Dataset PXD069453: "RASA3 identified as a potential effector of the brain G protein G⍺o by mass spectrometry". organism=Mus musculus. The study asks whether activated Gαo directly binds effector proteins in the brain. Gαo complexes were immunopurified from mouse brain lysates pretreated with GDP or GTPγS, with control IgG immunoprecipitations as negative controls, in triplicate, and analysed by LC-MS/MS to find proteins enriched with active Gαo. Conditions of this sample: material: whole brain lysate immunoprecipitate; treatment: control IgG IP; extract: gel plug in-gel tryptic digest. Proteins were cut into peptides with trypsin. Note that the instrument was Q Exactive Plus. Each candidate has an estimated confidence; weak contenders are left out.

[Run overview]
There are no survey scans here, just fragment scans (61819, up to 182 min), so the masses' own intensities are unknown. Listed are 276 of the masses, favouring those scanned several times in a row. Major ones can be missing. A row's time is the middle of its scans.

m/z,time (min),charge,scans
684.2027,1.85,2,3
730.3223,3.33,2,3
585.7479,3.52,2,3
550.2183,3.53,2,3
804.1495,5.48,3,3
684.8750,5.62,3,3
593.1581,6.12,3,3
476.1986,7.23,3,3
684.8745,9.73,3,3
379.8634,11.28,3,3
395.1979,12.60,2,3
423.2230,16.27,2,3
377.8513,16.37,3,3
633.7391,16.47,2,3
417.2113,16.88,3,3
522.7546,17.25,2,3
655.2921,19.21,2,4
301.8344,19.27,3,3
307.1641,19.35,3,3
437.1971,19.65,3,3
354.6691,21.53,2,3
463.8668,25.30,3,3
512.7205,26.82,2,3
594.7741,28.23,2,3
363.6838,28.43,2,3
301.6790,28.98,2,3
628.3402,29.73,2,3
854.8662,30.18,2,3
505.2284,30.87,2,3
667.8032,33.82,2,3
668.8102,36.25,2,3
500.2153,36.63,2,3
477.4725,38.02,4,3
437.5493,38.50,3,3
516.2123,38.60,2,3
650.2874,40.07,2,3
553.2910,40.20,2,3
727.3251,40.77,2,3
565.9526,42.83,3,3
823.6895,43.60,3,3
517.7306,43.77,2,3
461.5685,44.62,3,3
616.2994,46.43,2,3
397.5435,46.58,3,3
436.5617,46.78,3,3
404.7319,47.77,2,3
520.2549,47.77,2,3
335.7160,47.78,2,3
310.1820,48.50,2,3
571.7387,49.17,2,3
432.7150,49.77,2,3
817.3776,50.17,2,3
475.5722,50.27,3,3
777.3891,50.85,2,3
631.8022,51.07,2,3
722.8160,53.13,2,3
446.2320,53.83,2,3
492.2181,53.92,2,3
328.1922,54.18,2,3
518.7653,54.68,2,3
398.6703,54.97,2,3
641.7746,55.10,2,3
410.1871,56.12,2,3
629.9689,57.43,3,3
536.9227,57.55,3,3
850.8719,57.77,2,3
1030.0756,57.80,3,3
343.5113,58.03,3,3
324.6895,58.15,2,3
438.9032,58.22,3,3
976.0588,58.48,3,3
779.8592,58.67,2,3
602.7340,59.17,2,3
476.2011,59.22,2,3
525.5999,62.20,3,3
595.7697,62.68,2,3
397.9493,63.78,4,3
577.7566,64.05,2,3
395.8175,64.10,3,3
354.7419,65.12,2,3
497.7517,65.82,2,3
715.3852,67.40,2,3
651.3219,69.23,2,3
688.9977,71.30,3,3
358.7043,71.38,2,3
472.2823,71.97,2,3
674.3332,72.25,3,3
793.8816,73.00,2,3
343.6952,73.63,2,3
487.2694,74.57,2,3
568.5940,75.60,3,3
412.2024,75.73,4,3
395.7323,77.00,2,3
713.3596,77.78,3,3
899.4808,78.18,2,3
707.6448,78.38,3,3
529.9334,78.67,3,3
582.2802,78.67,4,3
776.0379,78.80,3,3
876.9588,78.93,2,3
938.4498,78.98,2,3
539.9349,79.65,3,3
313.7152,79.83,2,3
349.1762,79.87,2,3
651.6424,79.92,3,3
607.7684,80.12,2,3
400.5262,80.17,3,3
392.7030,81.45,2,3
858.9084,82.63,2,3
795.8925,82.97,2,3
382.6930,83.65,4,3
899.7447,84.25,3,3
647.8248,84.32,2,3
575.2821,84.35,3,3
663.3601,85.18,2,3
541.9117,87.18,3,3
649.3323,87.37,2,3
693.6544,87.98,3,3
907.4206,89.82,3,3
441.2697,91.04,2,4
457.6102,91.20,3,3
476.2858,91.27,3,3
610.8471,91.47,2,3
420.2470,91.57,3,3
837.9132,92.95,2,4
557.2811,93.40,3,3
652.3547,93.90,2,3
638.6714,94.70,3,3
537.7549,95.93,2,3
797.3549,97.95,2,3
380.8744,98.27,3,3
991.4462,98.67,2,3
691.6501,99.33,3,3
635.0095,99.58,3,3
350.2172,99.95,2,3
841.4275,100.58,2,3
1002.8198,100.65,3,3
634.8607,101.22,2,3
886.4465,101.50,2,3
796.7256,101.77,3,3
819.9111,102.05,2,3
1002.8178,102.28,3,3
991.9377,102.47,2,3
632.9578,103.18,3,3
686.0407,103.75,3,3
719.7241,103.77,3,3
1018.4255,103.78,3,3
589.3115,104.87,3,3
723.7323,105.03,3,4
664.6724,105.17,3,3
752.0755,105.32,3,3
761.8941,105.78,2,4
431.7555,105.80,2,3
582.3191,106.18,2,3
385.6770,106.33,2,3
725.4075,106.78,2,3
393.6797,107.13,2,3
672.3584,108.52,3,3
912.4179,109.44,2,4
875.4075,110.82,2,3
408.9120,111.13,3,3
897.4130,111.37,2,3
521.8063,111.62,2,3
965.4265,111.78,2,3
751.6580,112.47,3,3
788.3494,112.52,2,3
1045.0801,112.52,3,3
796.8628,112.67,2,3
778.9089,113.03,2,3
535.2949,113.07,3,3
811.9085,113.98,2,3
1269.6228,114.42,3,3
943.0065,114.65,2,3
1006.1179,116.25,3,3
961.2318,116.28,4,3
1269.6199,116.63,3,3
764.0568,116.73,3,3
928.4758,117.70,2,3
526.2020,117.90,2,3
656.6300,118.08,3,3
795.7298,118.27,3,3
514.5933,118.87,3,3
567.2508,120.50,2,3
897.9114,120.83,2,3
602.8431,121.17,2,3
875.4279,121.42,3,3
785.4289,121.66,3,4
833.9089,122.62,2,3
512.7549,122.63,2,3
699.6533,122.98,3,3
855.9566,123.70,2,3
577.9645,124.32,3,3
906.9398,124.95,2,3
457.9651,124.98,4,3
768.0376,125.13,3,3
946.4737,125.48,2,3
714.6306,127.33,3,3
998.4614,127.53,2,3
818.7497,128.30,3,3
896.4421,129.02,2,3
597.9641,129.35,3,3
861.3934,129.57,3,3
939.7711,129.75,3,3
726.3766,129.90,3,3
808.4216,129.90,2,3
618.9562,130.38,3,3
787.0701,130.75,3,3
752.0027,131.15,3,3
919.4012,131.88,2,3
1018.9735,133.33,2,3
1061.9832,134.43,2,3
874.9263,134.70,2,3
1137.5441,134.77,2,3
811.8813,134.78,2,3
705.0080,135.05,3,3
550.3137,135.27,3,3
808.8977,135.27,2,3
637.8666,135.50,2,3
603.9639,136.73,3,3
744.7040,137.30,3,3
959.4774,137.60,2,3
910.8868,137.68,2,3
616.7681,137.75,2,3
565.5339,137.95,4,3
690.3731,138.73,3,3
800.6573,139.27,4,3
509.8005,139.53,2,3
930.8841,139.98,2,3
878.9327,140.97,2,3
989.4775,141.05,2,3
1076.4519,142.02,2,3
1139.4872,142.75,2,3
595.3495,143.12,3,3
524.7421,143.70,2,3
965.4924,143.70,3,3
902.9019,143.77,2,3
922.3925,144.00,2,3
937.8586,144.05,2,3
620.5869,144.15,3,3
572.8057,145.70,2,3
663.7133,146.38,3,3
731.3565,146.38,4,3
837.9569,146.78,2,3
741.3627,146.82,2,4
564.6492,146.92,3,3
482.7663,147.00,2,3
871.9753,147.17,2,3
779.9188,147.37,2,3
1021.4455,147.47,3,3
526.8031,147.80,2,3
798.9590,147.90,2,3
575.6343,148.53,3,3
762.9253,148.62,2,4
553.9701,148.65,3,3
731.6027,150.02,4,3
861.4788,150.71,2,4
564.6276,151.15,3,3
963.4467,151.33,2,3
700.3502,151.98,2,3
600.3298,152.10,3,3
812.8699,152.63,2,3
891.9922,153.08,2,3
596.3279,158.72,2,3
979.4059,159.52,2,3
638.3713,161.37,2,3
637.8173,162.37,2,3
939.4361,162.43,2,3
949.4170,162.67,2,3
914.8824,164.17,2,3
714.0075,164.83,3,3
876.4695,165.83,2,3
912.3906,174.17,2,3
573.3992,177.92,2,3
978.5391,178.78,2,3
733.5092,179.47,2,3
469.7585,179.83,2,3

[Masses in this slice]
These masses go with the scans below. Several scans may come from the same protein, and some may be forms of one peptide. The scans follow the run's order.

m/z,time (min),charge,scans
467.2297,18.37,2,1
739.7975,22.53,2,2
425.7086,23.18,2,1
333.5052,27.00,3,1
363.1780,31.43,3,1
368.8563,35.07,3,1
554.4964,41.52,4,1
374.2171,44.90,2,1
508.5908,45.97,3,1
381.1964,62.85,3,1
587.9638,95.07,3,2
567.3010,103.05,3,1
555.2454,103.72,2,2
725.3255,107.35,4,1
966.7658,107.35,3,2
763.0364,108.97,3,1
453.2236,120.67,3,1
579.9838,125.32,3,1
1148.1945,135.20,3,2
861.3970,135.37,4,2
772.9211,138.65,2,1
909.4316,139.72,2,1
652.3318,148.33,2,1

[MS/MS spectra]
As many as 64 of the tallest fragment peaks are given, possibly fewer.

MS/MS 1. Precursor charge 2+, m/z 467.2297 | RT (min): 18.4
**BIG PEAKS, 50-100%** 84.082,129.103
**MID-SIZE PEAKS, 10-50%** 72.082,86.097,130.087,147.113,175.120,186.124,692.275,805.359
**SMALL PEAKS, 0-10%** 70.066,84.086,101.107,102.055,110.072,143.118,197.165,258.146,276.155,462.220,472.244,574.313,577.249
Peaks accounted for: {"147.113": "y1+", "276.155": "y2+", "462.220": "y4+", "577.249": "y5+", "692.275": "y6+", "805.359": "y7+", "472.244": "b4+", "129.103": "y1-H2O+", "130.087": "y1-NH3+", "258.146": "y2-H2O+", "101.107": "a1+", "84.082": "imm. K-NH3", "86.097": "imm. L/I", "102.055": "imm. E"}
Plausible peptides: {"KLDDGEEK": "very high"}
Source protein: Liprin-alpha 4 (Ppfia4, B8QI36)

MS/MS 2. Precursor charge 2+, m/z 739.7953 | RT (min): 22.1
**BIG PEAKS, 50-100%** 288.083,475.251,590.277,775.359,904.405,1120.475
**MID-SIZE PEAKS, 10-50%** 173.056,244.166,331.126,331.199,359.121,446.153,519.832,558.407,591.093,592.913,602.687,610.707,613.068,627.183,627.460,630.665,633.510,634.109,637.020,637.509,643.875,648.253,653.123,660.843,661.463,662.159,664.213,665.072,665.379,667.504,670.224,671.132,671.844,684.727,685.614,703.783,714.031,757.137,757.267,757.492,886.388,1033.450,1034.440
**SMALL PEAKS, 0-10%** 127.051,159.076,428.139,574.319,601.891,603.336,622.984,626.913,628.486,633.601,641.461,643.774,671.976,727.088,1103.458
Peaks accounted for: {"244.166": "y2+", "331.199": "y3+", "475.251": "y5+", "590.277": "y6+", "775.359": "y8+", "904.405": "y9+", "1033.450": "y10+", "1120.475": "y11+", "173.056": "b2+", "288.083": "b3+", "359.121": "b4+", "446.153": "b5+", "886.388": "y9-H2O+", "1103.458": "y11-NH3+", "428.139": "b5-H2O+", "331.126": "a4+", "159.076": "internal AS"}
Plausible peptides: {"GDDASEEGQN[Deamidated]GSSPK": "very high"}
Source protein: Alpha-adducin (Add1, Q9QYC0)

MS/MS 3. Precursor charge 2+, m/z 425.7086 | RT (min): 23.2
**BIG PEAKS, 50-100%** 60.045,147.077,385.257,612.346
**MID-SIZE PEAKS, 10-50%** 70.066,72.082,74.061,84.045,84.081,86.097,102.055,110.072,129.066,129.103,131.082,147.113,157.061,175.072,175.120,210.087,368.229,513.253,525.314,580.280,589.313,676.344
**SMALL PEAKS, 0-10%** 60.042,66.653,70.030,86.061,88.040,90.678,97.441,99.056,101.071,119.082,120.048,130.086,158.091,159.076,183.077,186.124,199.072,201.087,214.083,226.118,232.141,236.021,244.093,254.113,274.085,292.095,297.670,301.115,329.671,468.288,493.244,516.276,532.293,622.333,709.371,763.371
Peaks accounted for: {"175.120": "y1+", "385.257": "y3+", "532.293": "y4+", "589.313": "y5+", "676.344": "y6+", "763.371": "y7+", "175.072": "b2+", "158.091": "y1-NH3+", "368.229": "y3-NH3+", "525.314": "y5-CH4SO+", "612.346": "y6-CH4SO+", "329.671": "y6-H2O++", "157.061": "b2-H2O+", "244.093": "b3-H2O+", "301.115": "b4-H2O+", "60.045": "a1+", "147.077": "a2+", "274.085": "internal SGM[Oxidation]-H2O", "292.095": "internal SGM[Oxidation]", "70.066": "imm. P", "86.097": "imm. L/I"}
Plausible peptides: {"SSSGM[Oxidation]PIR": "very high"}
Source protein: Beta-adducin (Add2, Q9QYB8)

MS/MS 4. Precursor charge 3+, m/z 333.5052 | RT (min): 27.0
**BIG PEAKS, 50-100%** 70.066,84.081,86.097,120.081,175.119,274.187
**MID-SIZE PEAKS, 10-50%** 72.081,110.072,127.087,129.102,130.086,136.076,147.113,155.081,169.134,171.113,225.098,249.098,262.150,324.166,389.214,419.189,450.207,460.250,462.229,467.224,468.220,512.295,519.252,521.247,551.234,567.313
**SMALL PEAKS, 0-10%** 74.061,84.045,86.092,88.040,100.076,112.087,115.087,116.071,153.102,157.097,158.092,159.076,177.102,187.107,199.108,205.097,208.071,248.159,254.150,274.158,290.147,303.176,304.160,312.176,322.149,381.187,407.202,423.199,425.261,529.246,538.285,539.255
Peaks accounted for: {"175.119": "y1+", "274.187": "y2+", "389.214": "y3+", "460.250": "y4+", "225.098": "b2+", "324.166": "b3+", "381.187": "b4+", "468.220": "b5+", "539.255": "b6+", "158.092": "y1-NH3+", "450.207": "b5-H2O+", "521.247": "b6-H2O+", "72.081": "imm. V", "88.040": "imm. D", "110.072": "imm. H", "112.087": "imm. R-NH3"}
Plausible peptides: {"SHVGSAADVR": "very high"}
Source protein: Liprin-alpha 4 (Ppfia4, B8QI36)

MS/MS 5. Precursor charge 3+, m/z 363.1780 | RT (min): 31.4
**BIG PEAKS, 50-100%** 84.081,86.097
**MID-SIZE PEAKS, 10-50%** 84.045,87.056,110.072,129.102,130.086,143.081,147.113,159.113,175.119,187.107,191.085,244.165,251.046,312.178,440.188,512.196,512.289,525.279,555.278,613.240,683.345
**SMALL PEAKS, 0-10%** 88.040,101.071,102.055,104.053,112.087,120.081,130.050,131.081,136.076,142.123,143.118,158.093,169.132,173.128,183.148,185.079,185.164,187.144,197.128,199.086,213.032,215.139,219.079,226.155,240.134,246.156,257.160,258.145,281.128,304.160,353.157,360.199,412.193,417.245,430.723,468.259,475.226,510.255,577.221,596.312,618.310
Peaks accounted for: {"147.113": "y1+", "244.165": "y2+", "525.279": "y5+", "596.312": "y6+", "683.345": "y7+", "219.079": "b2+", "129.102": "y1-H2O+", "130.086": "y1-NH3+", "226.155": "y2-H2O+", "191.085": "a2+", "84.081": "imm. K-NH3", "104.053": "imm. M", "110.072": "imm. H"}
Plausible peptides: {"SMSVSASGHPK": "very high"}
Source protein: MAP/microtubule affinity-regulating kinase 3 (Mark3, A0A1Y7VNZ6)

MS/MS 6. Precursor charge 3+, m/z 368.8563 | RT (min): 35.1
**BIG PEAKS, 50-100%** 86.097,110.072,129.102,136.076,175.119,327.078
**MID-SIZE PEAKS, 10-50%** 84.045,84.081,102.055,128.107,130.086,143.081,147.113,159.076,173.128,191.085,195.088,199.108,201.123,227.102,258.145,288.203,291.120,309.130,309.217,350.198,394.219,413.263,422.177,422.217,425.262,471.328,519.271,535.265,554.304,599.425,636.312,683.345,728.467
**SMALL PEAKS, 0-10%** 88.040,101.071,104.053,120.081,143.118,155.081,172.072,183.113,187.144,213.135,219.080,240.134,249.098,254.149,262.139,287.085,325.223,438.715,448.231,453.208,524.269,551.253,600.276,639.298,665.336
Peaks accounted for: {"175.119": "y1+", "288.203": "y2+", "425.262": "y3+", "213.135": "y3++", "554.304": "y4+", "683.345": "y5+", "195.088": "b2+", "309.130": "b3+", "422.217": "b4+", "551.253": "b5+", "665.336": "y5-H2O+", "291.120": "b3-H2O+", "394.219": "a4+", "84.045": "imm. E-H2O", "86.097": "imm. L/I", "102.055": "imm. E", "110.072": "imm. H"}
Plausible peptides: {"HGNIEEHLR": "very high"}
Source protein: Liprin-alpha 4 (Ppfia4, B8QI36)

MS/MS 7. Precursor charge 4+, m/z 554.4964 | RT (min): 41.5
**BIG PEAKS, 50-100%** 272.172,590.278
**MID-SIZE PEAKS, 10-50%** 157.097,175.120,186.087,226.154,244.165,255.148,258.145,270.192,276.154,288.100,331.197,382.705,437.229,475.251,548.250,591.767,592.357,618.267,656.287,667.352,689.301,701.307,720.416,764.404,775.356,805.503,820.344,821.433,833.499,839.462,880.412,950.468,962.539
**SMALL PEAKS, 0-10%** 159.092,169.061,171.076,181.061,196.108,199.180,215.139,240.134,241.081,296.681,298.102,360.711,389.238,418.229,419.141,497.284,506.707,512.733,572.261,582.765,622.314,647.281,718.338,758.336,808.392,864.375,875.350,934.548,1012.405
Compared with scan 2, the neutral mass is about 736.38 Da heavier. Recurring here: scan 2's y2+, y3+, y5+, y6+ and y8+.
Peaks accounted for: {"244.165": "y2+", "331.197": "y3+", "418.229": "y4+", "475.251": "y5+", "590.278": "y6+", "718.338": "y7+", "775.356": "y8+", "437.229": "b3+", "512.733": "b9++", "548.250": "b10++", "591.767": "b11++", "656.287": "b12++", "226.154": "y2-H2O+", "157.097": "y3-H2O++", "701.307": "y7-NH3+", "758.336": "y8-NH3+", "582.765": "b11-H2O++", "647.281": "b12-H2O++", "272.172": "a2+", "186.087": "internal GQ", "159.092": "imm. W"}
Plausible peptides: {"WLHSGRGDDASEEGQN[Deamidated]GSSPK": "very high"}
Source protein: Alpha-adducin (Add1, Q9QYC0)

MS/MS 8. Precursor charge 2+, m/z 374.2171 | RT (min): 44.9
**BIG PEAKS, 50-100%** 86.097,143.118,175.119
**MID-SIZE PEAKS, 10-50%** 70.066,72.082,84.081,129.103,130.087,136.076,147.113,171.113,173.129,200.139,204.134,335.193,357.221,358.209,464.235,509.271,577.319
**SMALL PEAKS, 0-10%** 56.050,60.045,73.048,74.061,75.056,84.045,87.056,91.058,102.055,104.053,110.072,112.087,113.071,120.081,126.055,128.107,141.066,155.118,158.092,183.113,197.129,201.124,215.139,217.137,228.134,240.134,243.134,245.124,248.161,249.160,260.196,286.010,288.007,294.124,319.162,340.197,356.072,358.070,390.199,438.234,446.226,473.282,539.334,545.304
Peaks accounted for: {"147.113": "y1+", "248.161": "y2+", "335.193": "y3+", "464.235": "y4+", "577.319": "y5+", "171.113": "b2+", "129.103": "y1-H2O+", "130.087": "y1-NH3+", "446.226": "y4-H2O+", "143.118": "a2+", "215.139": "internal LE-CO", "243.134": "internal LE", "60.045": "imm. S", "74.061": "imm. T", "84.045": "imm. E-H2O", "84.081": "imm. K-NH3", "86.097": "imm. L/I", "102.055": "imm. E"}
Plausible peptides: {"GILESTK": "very high"}
Source protein: ATP-dependent (S)-NAD(P)H-hydrate dehydratase (Naxd, Q9CZ42)

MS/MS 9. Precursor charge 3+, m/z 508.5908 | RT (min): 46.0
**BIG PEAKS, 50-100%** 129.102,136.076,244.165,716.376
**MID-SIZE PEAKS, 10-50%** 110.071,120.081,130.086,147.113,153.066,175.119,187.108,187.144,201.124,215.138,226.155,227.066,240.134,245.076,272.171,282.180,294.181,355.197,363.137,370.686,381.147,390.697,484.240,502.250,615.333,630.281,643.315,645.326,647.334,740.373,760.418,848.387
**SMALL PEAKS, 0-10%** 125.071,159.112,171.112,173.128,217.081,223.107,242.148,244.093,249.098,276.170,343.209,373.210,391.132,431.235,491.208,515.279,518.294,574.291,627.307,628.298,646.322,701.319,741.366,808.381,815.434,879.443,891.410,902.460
Peaks accounted for: {"147.113": "y1+", "244.165": "y2+", "373.210": "y3+", "187.108": "y3++", "502.250": "y4+", "615.333": "y5+", "716.376": "y6+", "879.443": "y7+", "129.102": "b2++", "645.326": "b6+", "808.381": "b7+", "130.086": "y1-NH3+", "226.155": "y2-H2O+", "355.197": "b3-NH3+", "484.240": "b4-NH3+", "627.307": "b6-H2O+", "628.298": "b6-NH3+", "891.410": "b8-H2O+", "187.144": "internal TL-CO", "215.138": "internal TL", "217.081": "internal DE-CO", "227.066": "internal DE-H2O", "245.076": "internal DE", "136.076": "imm. Y"}
Plausible peptides: {"KKDEGSYTLEEPK": "very high"}
Source protein: Syndecan-3 (Sdc3, Q64519)

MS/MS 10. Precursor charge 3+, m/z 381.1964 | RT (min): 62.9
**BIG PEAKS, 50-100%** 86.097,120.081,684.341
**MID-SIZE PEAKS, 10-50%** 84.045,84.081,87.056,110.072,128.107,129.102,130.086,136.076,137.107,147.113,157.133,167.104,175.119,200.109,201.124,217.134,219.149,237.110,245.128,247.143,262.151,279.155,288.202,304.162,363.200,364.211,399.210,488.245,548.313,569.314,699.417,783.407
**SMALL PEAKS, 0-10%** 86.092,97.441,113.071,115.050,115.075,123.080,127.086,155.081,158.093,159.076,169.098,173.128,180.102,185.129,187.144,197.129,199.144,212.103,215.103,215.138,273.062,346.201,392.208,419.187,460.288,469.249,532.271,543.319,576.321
Peaks accounted for: {"175.119": "y1+", "262.151": "y2+", "399.210": "y3+", "200.109": "y3++", "569.314": "y5+", "684.341": "y6+", "783.407": "y7+", "392.208": "y7++", "115.050": "b2+", "212.103": "b3+", "158.093": "y1-NH3+", "245.128": "y2-NH3+", "87.056": "a2+", "127.086": "internal GP-CO", "155.081": "internal GP", "215.103": "internal VD", "219.149": "internal FV-CO", "247.143": "internal FV", "86.097": "imm. L/I", "110.072": "imm. H", "120.081": "imm. F"}
Plausible peptides: {"GGPFVDGIHSR": "very high"}
Source protein: Liprin-alpha 4 (Ppfia4, B8QI36)

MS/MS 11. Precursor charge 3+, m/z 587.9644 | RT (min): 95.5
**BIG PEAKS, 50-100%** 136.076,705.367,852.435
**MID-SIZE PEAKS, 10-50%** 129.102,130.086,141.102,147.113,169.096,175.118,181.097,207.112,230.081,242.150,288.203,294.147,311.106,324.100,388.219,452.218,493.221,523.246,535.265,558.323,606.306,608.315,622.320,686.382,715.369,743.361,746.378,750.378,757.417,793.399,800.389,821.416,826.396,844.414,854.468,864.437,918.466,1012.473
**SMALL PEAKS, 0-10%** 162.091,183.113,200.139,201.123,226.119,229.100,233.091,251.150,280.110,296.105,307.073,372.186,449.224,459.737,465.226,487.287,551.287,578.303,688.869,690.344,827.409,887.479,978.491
Peaks accounted for: {"147.113": "y1+", "294.147": "y2+", "452.218": "y4+", "551.287": "y5+", "622.320": "y6+", "750.378": "y8+", "821.416": "y9+", "918.466": "y10+", "459.737": "y10++", "493.221": "b4+", "606.306": "b5+", "743.361": "b6+", "372.186": "b6++", "844.414": "b7+", "535.265": "b10++", "129.102": "y1-H2O+", "130.086": "y1-NH3+", "388.219": "y4-CH4SO+", "487.287": "y5-CH4SO+", "558.323": "y6-CH4SO+", "686.382": "y8-CH4SO+", "757.417": "y9-CH4SO+", "854.468": "y10-CH4SO+", "826.396": "b7-H2O+", "690.344": "b14-H2O++", "229.100": "a2+", "465.226": "a4+", "715.369": "a6+", "226.119": "internal PAG", "242.150": "internal AAV"}
Plausible peptides: {"C[Pyro-carbamidomethyl]IVHIHTPAGAAVSAM[Oxidation]K": "moderate"}
Source protein: Alpha-adducin (Add1, Q9QYC0), if the peptide is right

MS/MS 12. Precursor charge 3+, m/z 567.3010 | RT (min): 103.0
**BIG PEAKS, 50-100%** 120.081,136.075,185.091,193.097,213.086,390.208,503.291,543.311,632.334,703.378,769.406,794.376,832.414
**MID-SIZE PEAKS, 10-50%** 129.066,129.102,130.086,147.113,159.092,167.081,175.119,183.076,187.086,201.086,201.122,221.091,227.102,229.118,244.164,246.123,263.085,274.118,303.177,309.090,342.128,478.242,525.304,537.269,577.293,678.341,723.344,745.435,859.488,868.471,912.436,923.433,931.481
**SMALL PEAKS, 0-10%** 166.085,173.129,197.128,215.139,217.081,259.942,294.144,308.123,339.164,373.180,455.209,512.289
Peaks accounted for: {"175.119": "y1+", "303.177": "y2+", "390.208": "y3+", "503.291": "y4+", "632.334": "y5+", "703.378": "y6+", "832.414": "y7+", "931.481": "y8+", "543.311": "b5+", "769.406": "b7+", "868.471": "b8+", "373.180": "y3-NH3+", "525.304": "b5-H2O+", "455.209": "internal PEVE"}
Plausible peptides: {"KAETLPEVEAELSQR": "very high"}
Source protein: Liprin-alpha 4 (Ppfia4, B8QI36)

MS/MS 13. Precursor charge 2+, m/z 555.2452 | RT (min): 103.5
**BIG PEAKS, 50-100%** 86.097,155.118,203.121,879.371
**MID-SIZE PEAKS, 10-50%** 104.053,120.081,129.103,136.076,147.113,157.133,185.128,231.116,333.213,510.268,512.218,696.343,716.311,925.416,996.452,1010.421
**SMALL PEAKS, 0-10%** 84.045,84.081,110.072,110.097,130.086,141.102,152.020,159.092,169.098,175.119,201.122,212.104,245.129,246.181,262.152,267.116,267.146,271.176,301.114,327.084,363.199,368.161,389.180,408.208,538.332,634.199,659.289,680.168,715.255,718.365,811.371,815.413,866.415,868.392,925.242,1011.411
Peaks accounted for: none made
Plausible peptides: not identified

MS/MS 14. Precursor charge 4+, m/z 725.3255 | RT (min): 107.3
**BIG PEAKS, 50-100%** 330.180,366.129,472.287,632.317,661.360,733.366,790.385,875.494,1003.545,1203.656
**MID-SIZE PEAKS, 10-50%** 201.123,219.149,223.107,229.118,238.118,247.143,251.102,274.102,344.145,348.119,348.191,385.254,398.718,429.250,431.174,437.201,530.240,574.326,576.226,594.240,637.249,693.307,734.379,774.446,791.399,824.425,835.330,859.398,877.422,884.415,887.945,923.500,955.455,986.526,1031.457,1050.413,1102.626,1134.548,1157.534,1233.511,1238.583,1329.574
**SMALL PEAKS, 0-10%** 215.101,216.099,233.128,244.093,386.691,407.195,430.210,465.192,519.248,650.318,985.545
Peaks accounted for: {"385.254": "y3+", "472.287": "y4+", "632.317": "y5+", "733.366": "y6+", "790.385": "y7+", "877.422": "y8+", "251.102": "b2+", "366.129": "b3+", "465.192": "b4+", "594.240": "b5+", "693.307": "b6+", "386.691": "y7-H2O++", "430.210": "y8-H2O++", "1031.457": "y10-H2O+", "1233.511": "y12-H2O+", "348.119": "b3-H2O+", "576.226": "b5-H2O+", "223.107": "a2+", "437.201": "a4+", "274.102": "internal ASD", "344.145": "internal DVE", "431.174": "internal SDVE"}
Plausible peptides: {"YSDVEVPASVTGHSFASDGDSGTC[Carbamidomethyl]SPLR": "high"}
Source protein: Alpha-adducin (Add1, Q9QYC0)
Probably co-isolated: FVTVQTISGTGALR, 2+, precursor 725.41. Ions: b2+ 247.143, b3+ 348.191, y6+ 574.326, y7+ 661.360, y8+ 774.446, y9+ 875.494, y10+ 1003.545, y11+ 1102.626

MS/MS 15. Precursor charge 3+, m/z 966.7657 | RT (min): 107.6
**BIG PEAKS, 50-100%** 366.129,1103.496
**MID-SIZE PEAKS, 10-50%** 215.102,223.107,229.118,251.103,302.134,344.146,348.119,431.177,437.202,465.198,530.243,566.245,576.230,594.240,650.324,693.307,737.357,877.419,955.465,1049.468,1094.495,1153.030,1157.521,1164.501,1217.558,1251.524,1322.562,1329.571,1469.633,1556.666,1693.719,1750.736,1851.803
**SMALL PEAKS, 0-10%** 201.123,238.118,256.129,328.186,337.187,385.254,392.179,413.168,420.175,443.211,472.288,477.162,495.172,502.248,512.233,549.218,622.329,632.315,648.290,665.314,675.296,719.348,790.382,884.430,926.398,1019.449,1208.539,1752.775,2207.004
The same neutral mass as scan 14, in a different charge state and at about the same time. The peaks in common include scan 14's b4+, b5+, b6+, y3+, y4+, y5+, y7+ and y8+.
Peaks accounted for: {"385.254": "y3+", "472.288": "y4+", "632.315": "y5+", "790.382": "y7+", "877.419": "y8+", "1049.468": "y10+", "1164.501": "y11+", "1251.524": "y12+", "1322.562": "y13+", "1469.633": "y14+", "1556.666": "y15+", "1693.719": "y16+", "1750.736": "y17+", "1851.803": "y18+", "926.398": "y18++", "1019.449": "y20++", "1103.496": "y22++", "1153.030": "y23++", "1217.558": "y24++", "251.103": "b2+", "366.129": "b3+", "465.198": "b4+", "594.240": "b5+", "693.307": "b6+", "1094.495": "y22-H2O++", "1208.539": "y24-H2O++", "348.119": "b3-H2O+", "576.230": "b5-H2O+", "675.296": "b6-H2O+", "223.107": "a2+", "437.202": "a4+", "566.245": "a5+", "665.314": "a6+", "201.123": "internal VT", "215.102": "internal DV", "229.118": "internal VE", "238.118": "internal PAS-H2O", "256.129": "internal PAS", "302.134": "internal SDV", "328.186": "internal VEV", "344.146": "internal DVE", "431.177": "internal SDVE", "443.211": "internal DVEV"}
Plausible peptides: {"YSDVEVPASVTGHSFASDGDSGTC[Carbamidomethyl]SPLR": "very high"}
Source protein: Alpha-adducin (Add1, Q9QYC0)

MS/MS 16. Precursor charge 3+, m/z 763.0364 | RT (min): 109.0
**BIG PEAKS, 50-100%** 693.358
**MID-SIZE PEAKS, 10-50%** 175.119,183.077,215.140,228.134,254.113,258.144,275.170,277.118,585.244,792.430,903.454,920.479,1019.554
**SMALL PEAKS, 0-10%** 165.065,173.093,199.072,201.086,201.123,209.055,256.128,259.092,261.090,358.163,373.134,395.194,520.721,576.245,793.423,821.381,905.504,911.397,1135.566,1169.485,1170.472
Peaks accounted for: {"275.170": "y2+", "693.358": "y6+", "792.430": "y7+", "920.479": "y8+", "1019.554": "y9+", "576.245": "b5+", "911.397": "b8+", "520.721": "b9++", "1169.485": "b10+", "585.244": "b10++", "258.144": "y2-NH3+", "903.454": "y8-NH3+", "199.072": "b2-CH4SO+", "228.134": "internal VQ", "256.128": "internal PSA", "259.092": "internal EE", "277.118": "internal FE", "358.163": "internal EEV"}
Plausible peptides: {"M[Oxidation]DKNASTFEEVVQVPSAYQK": "high"}
Source protein: Src substrate cortactin (Cttn, Q60598)

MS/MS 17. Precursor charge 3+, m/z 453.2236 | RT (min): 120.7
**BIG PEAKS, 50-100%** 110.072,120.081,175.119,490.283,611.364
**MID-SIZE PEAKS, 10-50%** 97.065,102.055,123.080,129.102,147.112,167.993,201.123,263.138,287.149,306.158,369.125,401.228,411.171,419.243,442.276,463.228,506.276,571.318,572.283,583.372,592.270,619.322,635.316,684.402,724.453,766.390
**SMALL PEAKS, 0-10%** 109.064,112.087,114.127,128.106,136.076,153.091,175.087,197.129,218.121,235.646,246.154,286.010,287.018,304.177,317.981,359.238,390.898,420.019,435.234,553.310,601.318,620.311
Peaks accounted for: {"175.119": "y1+", "306.158": "y2+", "419.243": "y3+", "490.283": "y4+", "619.322": "y5+", "766.390": "y6+", "197.129": "b2+", "463.228": "b4+", "592.270": "b5+", "435.234": "a4+", "102.055": "imm. E", "110.072": "imm. H", "112.087": "imm. R-NH3", "120.081": "imm. F"}
Plausible peptides: {"[Delta:H(2)C(2)]-LGEHEFEALMR": "high"}
Source protein: Beta-adducin (Add2, Q9QYB8)

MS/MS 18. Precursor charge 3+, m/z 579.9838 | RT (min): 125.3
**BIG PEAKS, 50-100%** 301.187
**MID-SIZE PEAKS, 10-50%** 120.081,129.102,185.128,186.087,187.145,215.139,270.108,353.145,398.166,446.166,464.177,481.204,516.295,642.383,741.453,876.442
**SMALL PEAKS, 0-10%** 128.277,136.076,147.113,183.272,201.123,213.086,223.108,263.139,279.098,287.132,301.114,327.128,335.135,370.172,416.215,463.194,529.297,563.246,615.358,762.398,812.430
Peaks accounted for: {"147.113": "y1+", "301.187": "y3+", "416.215": "y4+", "529.297": "y5+", "642.383": "y6+", "741.453": "y7+", "762.398": "y16++", "215.139": "b2+", "129.102": "y1-H2O+", "187.145": "a2+", "185.128": "internal LA", "186.087": "internal AGG", "213.086": "internal PD", "270.108": "internal GPD", "287.132": "internal ASAG", "327.128": "internal PDN"}
Plausible peptides: {"TLASAGGPDNLVLLDPGK": "high"}
Source protein: Alpha-adducin (Add1, Q9QYC0)

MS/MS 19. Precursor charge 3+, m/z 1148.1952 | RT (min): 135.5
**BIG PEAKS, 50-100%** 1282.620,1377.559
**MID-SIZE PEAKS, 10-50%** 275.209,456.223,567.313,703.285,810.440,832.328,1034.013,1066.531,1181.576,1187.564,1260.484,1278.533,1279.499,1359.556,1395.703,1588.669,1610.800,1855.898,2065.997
Peaks accounted for: {"275.209": "y2+", "567.313": "y4+", "1066.531": "y8+", "1181.576": "y9+", "1282.620": "y10+", "1395.703": "y11+", "1610.800": "y13+", "2065.997": "y17+", "703.285": "b7+", "832.328": "b8+", "1377.559": "b13+", "1588.669": "b15+", "1260.484": "b12-H2O+", "1359.556": "b13-H2O+", "456.223": "internal PNPF"}
Plausible peptides: {"GDADTKDESEETVPNPFSQLTDQELEEYKK": "high"}
Source protein: Beta-adducin (Add2, Q9QYB8)

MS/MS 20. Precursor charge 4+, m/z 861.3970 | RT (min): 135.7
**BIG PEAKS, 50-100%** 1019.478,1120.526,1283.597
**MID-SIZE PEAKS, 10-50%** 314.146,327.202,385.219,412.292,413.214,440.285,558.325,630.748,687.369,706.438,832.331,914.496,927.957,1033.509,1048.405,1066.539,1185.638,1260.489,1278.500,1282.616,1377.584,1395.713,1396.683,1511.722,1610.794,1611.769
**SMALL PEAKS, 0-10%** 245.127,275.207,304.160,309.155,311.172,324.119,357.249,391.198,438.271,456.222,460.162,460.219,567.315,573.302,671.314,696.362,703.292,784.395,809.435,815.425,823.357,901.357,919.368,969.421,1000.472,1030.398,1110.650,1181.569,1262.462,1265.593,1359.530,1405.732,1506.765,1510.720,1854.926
The same neutral mass as scan 19, in a different charge state and at about the same time. Shared peaks include that scan's b13+, y2+, y4+, y8+, y9+, y10+, y11+ and y13+.
Peaks accounted for: {"275.207": "y2+", "438.271": "y3+", "567.315": "y4+", "696.362": "y5+", "809.435": "y6+", "1066.539": "y8+", "1181.569": "y9+", "1282.616": "y10+", "1395.713": "y11+", "1610.794": "y13+", "1854.926": "y15+", "927.957": "y15++", "1033.509": "y17++", "460.162": "b5+", "703.292": "b7+", "832.331": "b8+", "919.368": "b9+", "1048.405": "b10+", "1278.500": "b12+", "1377.584": "b13+", "1265.593": "y10-NH3+", "901.357": "b9-H2O+", "1030.398": "b10-H2O+", "1260.489": "b12-H2O+", "630.748": "b12-H2O++", "309.155": "internal PNP", "311.172": "internal VPN", "456.222": "internal PNPF", "460.219": "internal PFSQ", "573.302": "internal PFSQL", "671.314": "internal PNPFSQ"}
Plausible peptides: {"GDADTKDESEETVPNPFSQLTDQELEEYKK": "very high"}
Source protein: Beta-adducin (Add2, Q9QYB8)
Probably co-isolated: VLNLYTPVNEFEER, 2+, precursor 861.94. Ions: y2+ 304.160, b3+ 327.202, b4+ 440.285, y6+ 823.357, y8+ 1019.478, y9+ 1120.526, y10+ 1283.597, y11+ 1396.683, y12+ 1510.720

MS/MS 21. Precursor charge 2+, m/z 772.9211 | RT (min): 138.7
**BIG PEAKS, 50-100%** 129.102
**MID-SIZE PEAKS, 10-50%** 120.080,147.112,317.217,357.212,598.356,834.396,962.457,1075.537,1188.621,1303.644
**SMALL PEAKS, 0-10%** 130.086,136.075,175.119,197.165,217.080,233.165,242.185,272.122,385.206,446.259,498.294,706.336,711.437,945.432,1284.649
Peaks accounted for: {"147.112": "y1+", "317.217": "y3+", "446.259": "y4+", "706.336": "y6+", "834.396": "y7+", "962.457": "y8+", "1075.537": "y9+", "1188.621": "y10+", "1303.644": "y11+", "242.185": "b2+", "357.212": "b3+", "711.437": "b6+", "129.102": "y1-H2O+", "130.086": "y1-NH3+", "945.432": "y8-NH3+"}
Plausible peptides: {"IKDLLQQMEEGLK": "very high"}
Source protein: LanC-like protein 2 (Lancl2, Q9JJK2)

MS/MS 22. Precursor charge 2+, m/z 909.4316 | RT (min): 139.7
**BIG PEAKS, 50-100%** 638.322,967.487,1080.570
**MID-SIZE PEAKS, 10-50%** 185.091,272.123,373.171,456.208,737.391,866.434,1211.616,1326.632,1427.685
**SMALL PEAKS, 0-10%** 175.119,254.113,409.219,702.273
Peaks accounted for: {"175.119": "y1+", "409.219": "y3+", "638.322": "y6+", "737.391": "y7+", "866.434": "y8+", "967.487": "y9+", "1080.570": "y10+", "1211.616": "y11+", "1326.632": "y12+", "1427.685": "y13+", "272.123": "b3-H2O+", "373.171": "b4-H2O+"}
Plausible peptides: {"STTTTDMITEVGTAFSR": "very high"}
Source protein: ATP-dependent (S)-NAD(P)H-hydrate dehydratase (Naxd, Q9CZ42)

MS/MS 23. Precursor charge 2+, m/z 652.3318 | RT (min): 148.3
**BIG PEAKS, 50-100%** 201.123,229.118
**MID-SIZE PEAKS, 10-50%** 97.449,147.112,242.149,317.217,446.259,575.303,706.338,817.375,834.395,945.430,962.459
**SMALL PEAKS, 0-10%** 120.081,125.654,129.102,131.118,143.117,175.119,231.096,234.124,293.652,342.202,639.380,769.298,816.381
Relative to scan 21, this peptide measures about 241.18 Da lighter. Recurring here: scan 21's y1+, y3+, y4+, y6+, y7+ and y8+.
Peaks accounted for: {"147.112": "y1+", "317.217": "y3+", "446.259": "y4+", "575.303": "y5+", "706.338": "y6+", "834.395": "y7+", "962.459": "y8+", "229.118": "b2+", "342.202": "b3+", "129.102": "y1-H2O+", "816.381": "y7-H2O+", "817.375": "y7-NH3+", "945.430": "y8-NH3+", "201.123": "a2+", "242.149": "internal LQ"}
Plausible peptides: {"DLLQQMEEGLK": "very high"}
Source protein: LanC-like protein 2 (Lancl2, Q9JJK2)

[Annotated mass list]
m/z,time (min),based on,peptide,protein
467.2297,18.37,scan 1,KLDDGEEK,Ppfia4
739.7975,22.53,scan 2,GDDASEEGQN[Deamidated]GSSPK,Add1
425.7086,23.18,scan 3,SSSGM[Oxidation]PIR,Add2
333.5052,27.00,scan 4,SHVGSAADVR,Ppfia4
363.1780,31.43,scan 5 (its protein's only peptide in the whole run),SMSVSASGHPK,Mark3 (rests on one peptide)
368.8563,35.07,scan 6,HGNIEEHLR,Ppfia4
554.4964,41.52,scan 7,WLHSGRGDDASEEGQN[Deamidated]GSSPK,Add1
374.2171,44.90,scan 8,GILESTK,Naxd
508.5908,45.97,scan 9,KKDEGSYTLEEPK,Sdc3
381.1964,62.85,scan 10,GGPFVDGIHSR,Ppfia4
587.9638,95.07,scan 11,C[Pyro-carbamidomethyl]IVHIHTPAGAAVSAM[Oxidation]K (uncertain),"Add1, if the peptide is right"
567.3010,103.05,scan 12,KAETLPEVEAELSQR,Ppfia4
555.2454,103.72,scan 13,not assigned,-
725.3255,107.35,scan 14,YSDVEVPASVTGHSFASDGDSGTC[Carbamidomethyl]SPLR,Add1
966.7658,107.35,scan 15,YSDVEVPASVTGHSFASDGDSGTC[Carbamidomethyl]SPLR,Add1
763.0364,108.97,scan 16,M[Oxidation]DKNASTFEEVVQVPSAYQK,Cttn
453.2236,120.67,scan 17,[Delta:H(2)C(2)]-LGEHEFEALMR,Add2
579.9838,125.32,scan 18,TLASAGGPDNLVLLDPGK,Add1
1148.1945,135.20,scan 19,GDADTKDESEETVPNPFSQLTDQELEEYKK,Add2
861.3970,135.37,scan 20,GDADTKDESEETVPNPFSQLTDQELEEYKK,Add2
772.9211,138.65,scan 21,IKDLLQQMEEGLK,Lancl2
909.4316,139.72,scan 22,STTTTDMITEVGTAFSR,Naxd
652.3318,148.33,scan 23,DLLQQMEEGLK,Lancl2

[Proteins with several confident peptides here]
- Scans 1, 4, 6, 10 and 12: 5 peptides of Liprin-alpha 4 (Ppfia4, B8QI36). These scans cover residues 360-374, 385-393, 473-493 and 1106-1113 of its 1187 residues.
- Scans 2, 7, 14, 15 and 18: 4 peptides of Alpha-adducin (Add1, Q9QYC0). These scans cover residues 331-348, 407-434 and 447-467 of its 735 residues. Scan 11 may belong here too.
- Scans 3, 17, 19 and 20: 3 peptides of Beta-adducin (Add2, Q9QYB8). These scans cover residues 360-370, 471-478 and 541-570 of its 725 residues.
- Scans 8 and 22: 2 peptides of ATP-dependent (S)-NAD(P)H-hydrate dehydratase (Naxd, Q9CZ42). These scans cover residues 162-168 and 323-339 of its 343 residues.
- Scans 21 and 23: 2 peptides of LanC-like protein 2 (Lancl2, Q9JJK2). These scans cover residues 81-93 of its 450 residues.